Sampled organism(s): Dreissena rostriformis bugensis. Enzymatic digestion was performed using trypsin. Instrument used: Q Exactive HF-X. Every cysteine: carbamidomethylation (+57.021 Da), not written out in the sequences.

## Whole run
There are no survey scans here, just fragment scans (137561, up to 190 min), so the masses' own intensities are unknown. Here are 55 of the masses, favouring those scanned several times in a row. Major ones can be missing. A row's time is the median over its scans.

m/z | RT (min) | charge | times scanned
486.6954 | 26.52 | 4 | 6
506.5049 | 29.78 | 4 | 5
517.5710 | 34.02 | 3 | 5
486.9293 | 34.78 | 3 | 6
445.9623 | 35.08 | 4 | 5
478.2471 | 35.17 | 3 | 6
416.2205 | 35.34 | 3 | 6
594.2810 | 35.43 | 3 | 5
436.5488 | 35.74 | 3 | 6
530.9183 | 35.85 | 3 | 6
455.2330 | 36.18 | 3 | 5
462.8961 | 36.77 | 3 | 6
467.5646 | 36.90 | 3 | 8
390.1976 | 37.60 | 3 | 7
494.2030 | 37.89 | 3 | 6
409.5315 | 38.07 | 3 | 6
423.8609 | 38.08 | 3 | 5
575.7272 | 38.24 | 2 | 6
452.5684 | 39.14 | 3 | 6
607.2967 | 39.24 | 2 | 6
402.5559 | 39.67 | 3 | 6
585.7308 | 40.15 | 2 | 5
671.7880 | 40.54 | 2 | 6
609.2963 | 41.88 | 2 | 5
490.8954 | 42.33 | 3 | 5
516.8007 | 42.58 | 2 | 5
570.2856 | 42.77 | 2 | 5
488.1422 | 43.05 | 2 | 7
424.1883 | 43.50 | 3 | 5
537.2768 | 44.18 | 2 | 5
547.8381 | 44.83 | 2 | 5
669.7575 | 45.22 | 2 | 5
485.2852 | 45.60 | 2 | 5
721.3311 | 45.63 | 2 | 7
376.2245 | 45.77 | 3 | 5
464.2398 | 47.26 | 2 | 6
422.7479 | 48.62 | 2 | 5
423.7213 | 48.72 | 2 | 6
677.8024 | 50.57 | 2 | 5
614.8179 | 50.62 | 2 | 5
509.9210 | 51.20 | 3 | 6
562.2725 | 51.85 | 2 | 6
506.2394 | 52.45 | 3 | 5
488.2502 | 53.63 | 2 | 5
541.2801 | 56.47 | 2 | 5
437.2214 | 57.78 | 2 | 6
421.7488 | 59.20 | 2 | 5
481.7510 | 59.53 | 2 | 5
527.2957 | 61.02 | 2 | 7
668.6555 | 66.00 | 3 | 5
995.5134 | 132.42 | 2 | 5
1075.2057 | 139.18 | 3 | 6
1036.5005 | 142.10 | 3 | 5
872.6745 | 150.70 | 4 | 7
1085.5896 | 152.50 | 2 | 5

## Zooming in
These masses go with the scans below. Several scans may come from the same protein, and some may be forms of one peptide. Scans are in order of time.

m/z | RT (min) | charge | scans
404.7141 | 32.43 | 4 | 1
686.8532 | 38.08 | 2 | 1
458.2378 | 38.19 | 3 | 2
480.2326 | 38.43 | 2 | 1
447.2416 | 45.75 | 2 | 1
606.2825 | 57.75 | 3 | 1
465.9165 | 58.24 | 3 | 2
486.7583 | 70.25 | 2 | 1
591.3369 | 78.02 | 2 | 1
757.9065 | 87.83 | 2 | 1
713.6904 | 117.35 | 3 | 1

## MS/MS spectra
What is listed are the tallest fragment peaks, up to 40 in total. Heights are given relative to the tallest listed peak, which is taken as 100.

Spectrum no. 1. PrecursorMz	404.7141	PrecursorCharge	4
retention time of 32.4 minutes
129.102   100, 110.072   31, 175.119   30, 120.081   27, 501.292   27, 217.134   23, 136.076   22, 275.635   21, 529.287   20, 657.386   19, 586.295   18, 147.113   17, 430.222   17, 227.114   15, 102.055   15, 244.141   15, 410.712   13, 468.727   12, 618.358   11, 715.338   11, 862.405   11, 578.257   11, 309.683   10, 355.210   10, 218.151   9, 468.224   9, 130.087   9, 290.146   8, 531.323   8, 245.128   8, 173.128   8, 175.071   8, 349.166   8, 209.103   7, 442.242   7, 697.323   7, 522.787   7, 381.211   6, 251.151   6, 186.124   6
Peak labels: y1 (147.11), y2 (218.15), y3 (355.21), y4 (442.24), y6 (586.30), y7 (715.34), y8 (862.41), b2 (244.14), b3 (430.22), b4 (529.29), b5 (657.39), y1-H2O (129.10), y1-NH3 (130.09), y7-H2O (697.32), y7-H2O(2+) (349.17), b2-NH3 (227.11), a4 (501.29), imm. E (102.06), imm. H (110.07), imm. F (120.08)
Top hit: SRWVKPFEGSSHAK (99%)
From: Small ribosomal subunit protein uS12 (DPMN_117613, A0A9D4GJB3, Dreissena polymorpha)

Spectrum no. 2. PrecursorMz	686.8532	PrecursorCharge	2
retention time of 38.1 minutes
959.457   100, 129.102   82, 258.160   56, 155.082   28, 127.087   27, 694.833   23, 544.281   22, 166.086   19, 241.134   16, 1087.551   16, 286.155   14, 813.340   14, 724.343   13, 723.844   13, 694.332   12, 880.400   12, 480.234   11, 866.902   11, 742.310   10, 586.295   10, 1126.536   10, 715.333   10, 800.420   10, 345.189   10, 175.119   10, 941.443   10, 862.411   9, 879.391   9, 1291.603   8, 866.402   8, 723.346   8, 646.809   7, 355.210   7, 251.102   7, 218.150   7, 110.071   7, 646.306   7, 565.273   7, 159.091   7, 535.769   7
Compared with scan 1, this peptide measures about 243.14 Da lighter. The peaks in common include scan 1's y2, y3, y6, y7 and y8. Moved by the same mass: scan 1's b4 to 286.16 (b2 here).
Peak labels: y2 (218.15), y3 (355.21), y6 (586.30), y7 (715.33), y8 (862.41), y9 (959.46), y9(2+) (480.23), y10 (1087.55), y10(2+) (544.28), b2 (286.16), y1-H2O (129.10), y9-H2O (941.44), y10-NH3(2+) (535.77), a2 (258.16), imm. H (110.07), imm. W (159.09)
Top hit: WVKPFEGSSHAK (99%)
From: Small ribosomal subunit protein uS12 (DPMN_117613, A0A9D4GJB3, Dreissena polymorpha)

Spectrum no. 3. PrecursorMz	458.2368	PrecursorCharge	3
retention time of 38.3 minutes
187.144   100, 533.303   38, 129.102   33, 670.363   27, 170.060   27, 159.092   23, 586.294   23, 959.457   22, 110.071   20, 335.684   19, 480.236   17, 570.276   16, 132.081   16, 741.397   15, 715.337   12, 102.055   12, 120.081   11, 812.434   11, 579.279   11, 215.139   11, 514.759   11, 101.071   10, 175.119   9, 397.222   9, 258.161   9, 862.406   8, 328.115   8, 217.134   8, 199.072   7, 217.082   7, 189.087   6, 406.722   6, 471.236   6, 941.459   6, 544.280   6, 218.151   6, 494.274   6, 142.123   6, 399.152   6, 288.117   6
Same neutral mass as scan 2, at another charge and at about the same time. Shared peaks include that scan's y2, y6, y7, y8, y9, y9(2+) and y10(2+).
Peak labels: y2 (218.15), y6 (586.29), y7 (715.34), y8 (862.41), y9 (959.46), y9(2+) (480.24), y10(2+) (544.28), y1-H2O (129.10), y9-H2O (941.46), b3-NH3 (397.22), b4-NH3 (494.27), a2 (258.16), imm. E (102.06), imm. H (110.07), imm. F (120.08), imm. W (159.09)
Top hit: WVKPFEGSSHAK (99%)
From: Small ribosomal subunit protein uS12 (DPMN_117613, A0A9D4GJB3, Dreissena polymorpha)
Apparently also in the isolation window: TIESEAAHGTVTR/3 at m/z 457.90, with y1 (175.12), b2 (215.14), y5 (533.30), y6 (670.36), y7 (741.40), y8 (812.43)

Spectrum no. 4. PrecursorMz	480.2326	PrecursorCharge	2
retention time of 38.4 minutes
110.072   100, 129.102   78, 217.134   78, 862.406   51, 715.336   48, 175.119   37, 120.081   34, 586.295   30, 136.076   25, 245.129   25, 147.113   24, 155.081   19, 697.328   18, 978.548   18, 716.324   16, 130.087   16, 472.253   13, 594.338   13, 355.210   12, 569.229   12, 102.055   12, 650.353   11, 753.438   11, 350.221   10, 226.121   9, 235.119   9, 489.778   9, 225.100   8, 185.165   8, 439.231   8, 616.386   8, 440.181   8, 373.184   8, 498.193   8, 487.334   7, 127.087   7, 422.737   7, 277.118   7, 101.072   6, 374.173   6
Against scan 3, this peptide measures about 413.24 Da lighter. The peaks in common include that scan's y6, y7 and y8.
Peak labels: y1 (147.11), y3 (355.21), y6 (586.30), y7 (715.34), y8 (862.41), b2 (245.13), b3 (374.17), y1-H2O (129.10), y1-NH3 (130.09), y7-H2O (697.33), a2 (217.13), internal SH (225.10), internal FE (277.12), imm. E (102.06), imm. H (110.07), imm. F (120.08)
Top hit: PFEGSSHAK (99%)
From: Small ribosomal subunit protein uS12 (DPMN_117613, A0A9D4GJB3, Dreissena polymorpha)

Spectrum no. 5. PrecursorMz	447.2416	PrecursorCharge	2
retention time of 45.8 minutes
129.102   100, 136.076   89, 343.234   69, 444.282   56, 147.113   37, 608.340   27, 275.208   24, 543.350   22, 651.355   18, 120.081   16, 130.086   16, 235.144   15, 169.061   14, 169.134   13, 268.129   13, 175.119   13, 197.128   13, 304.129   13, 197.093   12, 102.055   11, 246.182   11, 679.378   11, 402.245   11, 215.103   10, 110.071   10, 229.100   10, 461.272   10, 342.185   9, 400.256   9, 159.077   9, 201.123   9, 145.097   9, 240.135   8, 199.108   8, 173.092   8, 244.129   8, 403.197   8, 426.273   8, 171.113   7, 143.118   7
Peak labels: y1 (147.11), y2 (275.21), y4 (461.27), y5 (608.34), y6 (679.38), b2 (215.10), y1-H2O (129.10), y1-NH3 (130.09), b2-H2O (197.09), b3-H2O (268.13), imm. F (120.08)
Top hit: (ac)-ATAFADKK (95%)
From: Heat shock 70 kDa protein 12B (DPMN_104247, A0A9D4K2Y5, Dreissena polymorpha)

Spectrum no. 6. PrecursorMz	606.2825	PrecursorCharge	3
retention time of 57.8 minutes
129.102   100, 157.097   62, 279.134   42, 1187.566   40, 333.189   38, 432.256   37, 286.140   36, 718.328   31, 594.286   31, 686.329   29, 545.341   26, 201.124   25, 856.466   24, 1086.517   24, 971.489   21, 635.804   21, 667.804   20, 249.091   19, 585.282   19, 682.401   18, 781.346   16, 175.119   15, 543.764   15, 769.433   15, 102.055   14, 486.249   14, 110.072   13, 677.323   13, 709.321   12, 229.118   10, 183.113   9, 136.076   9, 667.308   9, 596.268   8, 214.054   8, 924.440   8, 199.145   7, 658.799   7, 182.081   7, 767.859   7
Peak labels: y1 (175.12), y9 (1086.52), y9(2+) (543.76), y11(2+) (667.80), y12(2+) (718.33), b10 (1187.57), b10(2+) (594.29), y11-CH4SO(2+) (635.80), y11-H2O(2+) (658.80), y12-CH4SO(2+) (686.33), y12-H2O(2+) (709.32), b10-H2O(2+) (585.28), b11-NH3(2+) (667.31), imm. E (102.06), imm. H (110.07), imm. Y (136.08)
Top hit: RSHTM(ox)TEAKEYAYGR picked at isotope +1 (25%)
From: GDP/GTP exchange factor Sec2 N-terminal domain-containing protein (DPMN_044605, A0A9D4D393, Dreissena polymorpha), if the peptide is right

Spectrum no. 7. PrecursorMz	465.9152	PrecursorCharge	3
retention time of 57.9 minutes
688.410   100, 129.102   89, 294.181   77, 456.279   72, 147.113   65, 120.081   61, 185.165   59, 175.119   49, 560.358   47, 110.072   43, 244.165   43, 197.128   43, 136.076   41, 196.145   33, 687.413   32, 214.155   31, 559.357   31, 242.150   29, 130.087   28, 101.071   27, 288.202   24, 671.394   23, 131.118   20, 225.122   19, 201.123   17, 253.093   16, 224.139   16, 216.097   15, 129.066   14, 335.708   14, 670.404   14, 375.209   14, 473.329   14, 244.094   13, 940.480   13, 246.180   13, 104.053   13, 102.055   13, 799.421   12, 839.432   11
Peak labels: y1 (147.11), y2 (244.17), y3 (375.21), y7 (839.43), y8 (940.48), y1-H2O (129.10), y1-NH3 (130.09), a2 (185.17), imm. E (102.06), imm. M (104.05), imm. H (110.07)
Top hit: LVNETEVHVMPK (90%)
From: Peroxisomal ATPase PEX1 (DPMN_139144, A0A9D4G5S8, Dreissena polymorpha)

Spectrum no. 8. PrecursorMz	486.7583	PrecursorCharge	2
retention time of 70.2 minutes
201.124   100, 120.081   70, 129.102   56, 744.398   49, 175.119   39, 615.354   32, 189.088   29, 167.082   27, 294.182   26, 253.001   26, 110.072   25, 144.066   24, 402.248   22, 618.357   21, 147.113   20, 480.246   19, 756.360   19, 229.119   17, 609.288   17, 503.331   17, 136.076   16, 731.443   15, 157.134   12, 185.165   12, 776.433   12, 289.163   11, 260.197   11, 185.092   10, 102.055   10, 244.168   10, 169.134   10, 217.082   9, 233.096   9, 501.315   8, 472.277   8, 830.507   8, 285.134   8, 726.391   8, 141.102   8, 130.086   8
Peak labels: y1 (175.12), y2 (289.16), y3 (402.25), y4 (501.32), y5 (615.35), y6 (744.40), b2 (229.12), y6-H2O (726.39), a2 (201.12), imm. E (102.06)
Top hit: DIENVINR (98%)
From: Peroxisomal ATPase PEX1 (DPMN_139144, A0A9D4G5S8, Dreissena polymorpha)

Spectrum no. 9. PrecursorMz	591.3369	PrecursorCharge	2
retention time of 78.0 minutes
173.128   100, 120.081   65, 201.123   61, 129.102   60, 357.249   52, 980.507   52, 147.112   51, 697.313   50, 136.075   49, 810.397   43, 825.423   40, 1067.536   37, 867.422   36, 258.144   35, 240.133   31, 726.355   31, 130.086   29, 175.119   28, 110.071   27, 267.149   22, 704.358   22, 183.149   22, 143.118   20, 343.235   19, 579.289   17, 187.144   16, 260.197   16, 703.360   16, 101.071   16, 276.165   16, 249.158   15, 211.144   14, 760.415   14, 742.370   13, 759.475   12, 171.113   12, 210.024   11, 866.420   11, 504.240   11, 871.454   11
Peak labels: y1 (147.11), y2 (260.20), y3 (357.25), y7 (759.48), b2 (171.11), b6 (579.29), b7 (726.36), b8 (825.42), y1-H2O (129.10), y1-NH3 (130.09), a2 (143.12), a3 (258.14), imm. H (110.07), imm. F (120.08)
Top hit: GLDHGVFVPLK (99%)
From: Extradiol ring-cleavage dioxygenase class III enzyme subunit B domain-containing protein (DPMN_004515, A0A9D4MQG6, Dreissena polymorpha)

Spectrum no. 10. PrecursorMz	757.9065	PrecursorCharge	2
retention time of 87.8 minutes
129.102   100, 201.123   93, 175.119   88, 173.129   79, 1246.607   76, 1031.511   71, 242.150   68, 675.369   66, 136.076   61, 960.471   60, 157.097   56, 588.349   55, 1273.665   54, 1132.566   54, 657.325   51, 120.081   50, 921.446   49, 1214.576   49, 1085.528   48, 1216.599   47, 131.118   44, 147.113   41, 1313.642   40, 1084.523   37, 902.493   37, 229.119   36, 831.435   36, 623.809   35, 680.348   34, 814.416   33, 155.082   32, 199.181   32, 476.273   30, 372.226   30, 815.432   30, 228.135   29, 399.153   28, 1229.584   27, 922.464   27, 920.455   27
Peak labels: y1 (147.11), y4 (476.27), y6 (675.37), y8 (902.49), y11 (1273.67), b2 (242.15), y1-H2O (129.10)
Top hit: LQEELNIAQSELK (90%)
From: GDP/GTP exchange factor Sec2 N-terminal domain-containing protein (DPMN_044605, A0A9D4D393, Dreissena polymorpha)

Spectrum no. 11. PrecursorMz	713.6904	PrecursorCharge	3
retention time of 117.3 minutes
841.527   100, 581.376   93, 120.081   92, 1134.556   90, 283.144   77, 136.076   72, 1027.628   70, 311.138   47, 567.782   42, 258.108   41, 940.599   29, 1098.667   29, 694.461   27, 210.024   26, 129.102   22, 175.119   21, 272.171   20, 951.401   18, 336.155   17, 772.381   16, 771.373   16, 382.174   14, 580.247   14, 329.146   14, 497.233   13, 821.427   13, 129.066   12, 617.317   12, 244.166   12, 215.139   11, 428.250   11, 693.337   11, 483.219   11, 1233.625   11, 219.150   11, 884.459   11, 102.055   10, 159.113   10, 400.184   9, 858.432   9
Peak labels: y1 (175.12), y5 (580.25), y6 (693.34), y7 (821.43), y10 (1134.56), y10(2+) (567.78), y11 (1233.63), y11(2+) (617.32), y13(2+) (772.38), y15(2+) (858.43), b2 (311.14), a2 (283.14), internal IT (215.14), internal TAY (336.16), internal AYF (382.17), imm. F (120.08), imm. Y (136.08)
Top hit: FYITAYFVPTDKICSTGR (99%)
From: Uncharacterized protein (DPMN_165494, A0A9D4IUM8, Dreissena polymorpha)

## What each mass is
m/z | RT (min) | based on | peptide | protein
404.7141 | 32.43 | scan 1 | SRWVKPFEGSSHAK | Small ribosomal subunit protein uS12 (A0A9D4GJB3)
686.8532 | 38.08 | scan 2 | WVKPFEGSSHAK | Small ribosomal subunit protein uS12 (A0A9D4GJB3)
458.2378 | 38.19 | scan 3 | WVKPFEGSSHAK | Small ribosomal subunit protein uS12 (A0A9D4GJB3)
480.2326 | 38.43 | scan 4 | PFEGSSHAK | Small ribosomal subunit protein uS12 (A0A9D4GJB3)
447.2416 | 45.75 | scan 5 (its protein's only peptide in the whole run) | (ac)-ATAFADKK | Heat shock 70 kDa protein 12B (A0A9D4K2Y5) (rests on one peptide)
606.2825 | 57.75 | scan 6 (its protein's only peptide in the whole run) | RSHTM(ox)TEAKEYAYGR picked at isotope +1 (only a guess) | GDP/GTP exchange factor Sec2 N-terminal domain-containing protein (A0A9D4D393), if the peptide is right (rests on one peptide)
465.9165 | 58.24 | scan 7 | LVNETEVHVMPK | Peroxisomal ATPase PEX1 (A0A9D4G5S8)
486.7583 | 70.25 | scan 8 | DIENVINR | Peroxisomal ATPase PEX1 (A0A9D4G5S8)
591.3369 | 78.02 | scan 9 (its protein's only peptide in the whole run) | GLDHGVFVPLK | Extradiol ring-cleavage dioxygenase class III enzyme subunit B domain-containing protein (A0A9D4MQG6) (rests on one peptide)
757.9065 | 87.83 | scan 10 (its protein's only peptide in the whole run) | LQEELNIAQSELK | GDP/GTP exchange factor Sec2 N-terminal domain-containing protein (A0A9D4D393) (rests on one peptide)
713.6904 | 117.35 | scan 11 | FYITAYFVPTDKICSTGR | Uncharacterized protein (A0A9D4IUM8)

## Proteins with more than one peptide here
- Scans 1, 2, 3 and 4: 3 peptides of Small ribosomal subunit protein uS12 (DPMN_117613, A0A9D4GJB3, Dreissena polymorpha). These scans cover residues 34-47 of its 142 residues.
- Scans 7 and 8: 2 peptides of Peroxisomal ATPase PEX1 (DPMN_139144, A0A9D4G5S8, Dreissena polymorpha). These scans cover residues 158-169 and 850-857 of its 1291 residues.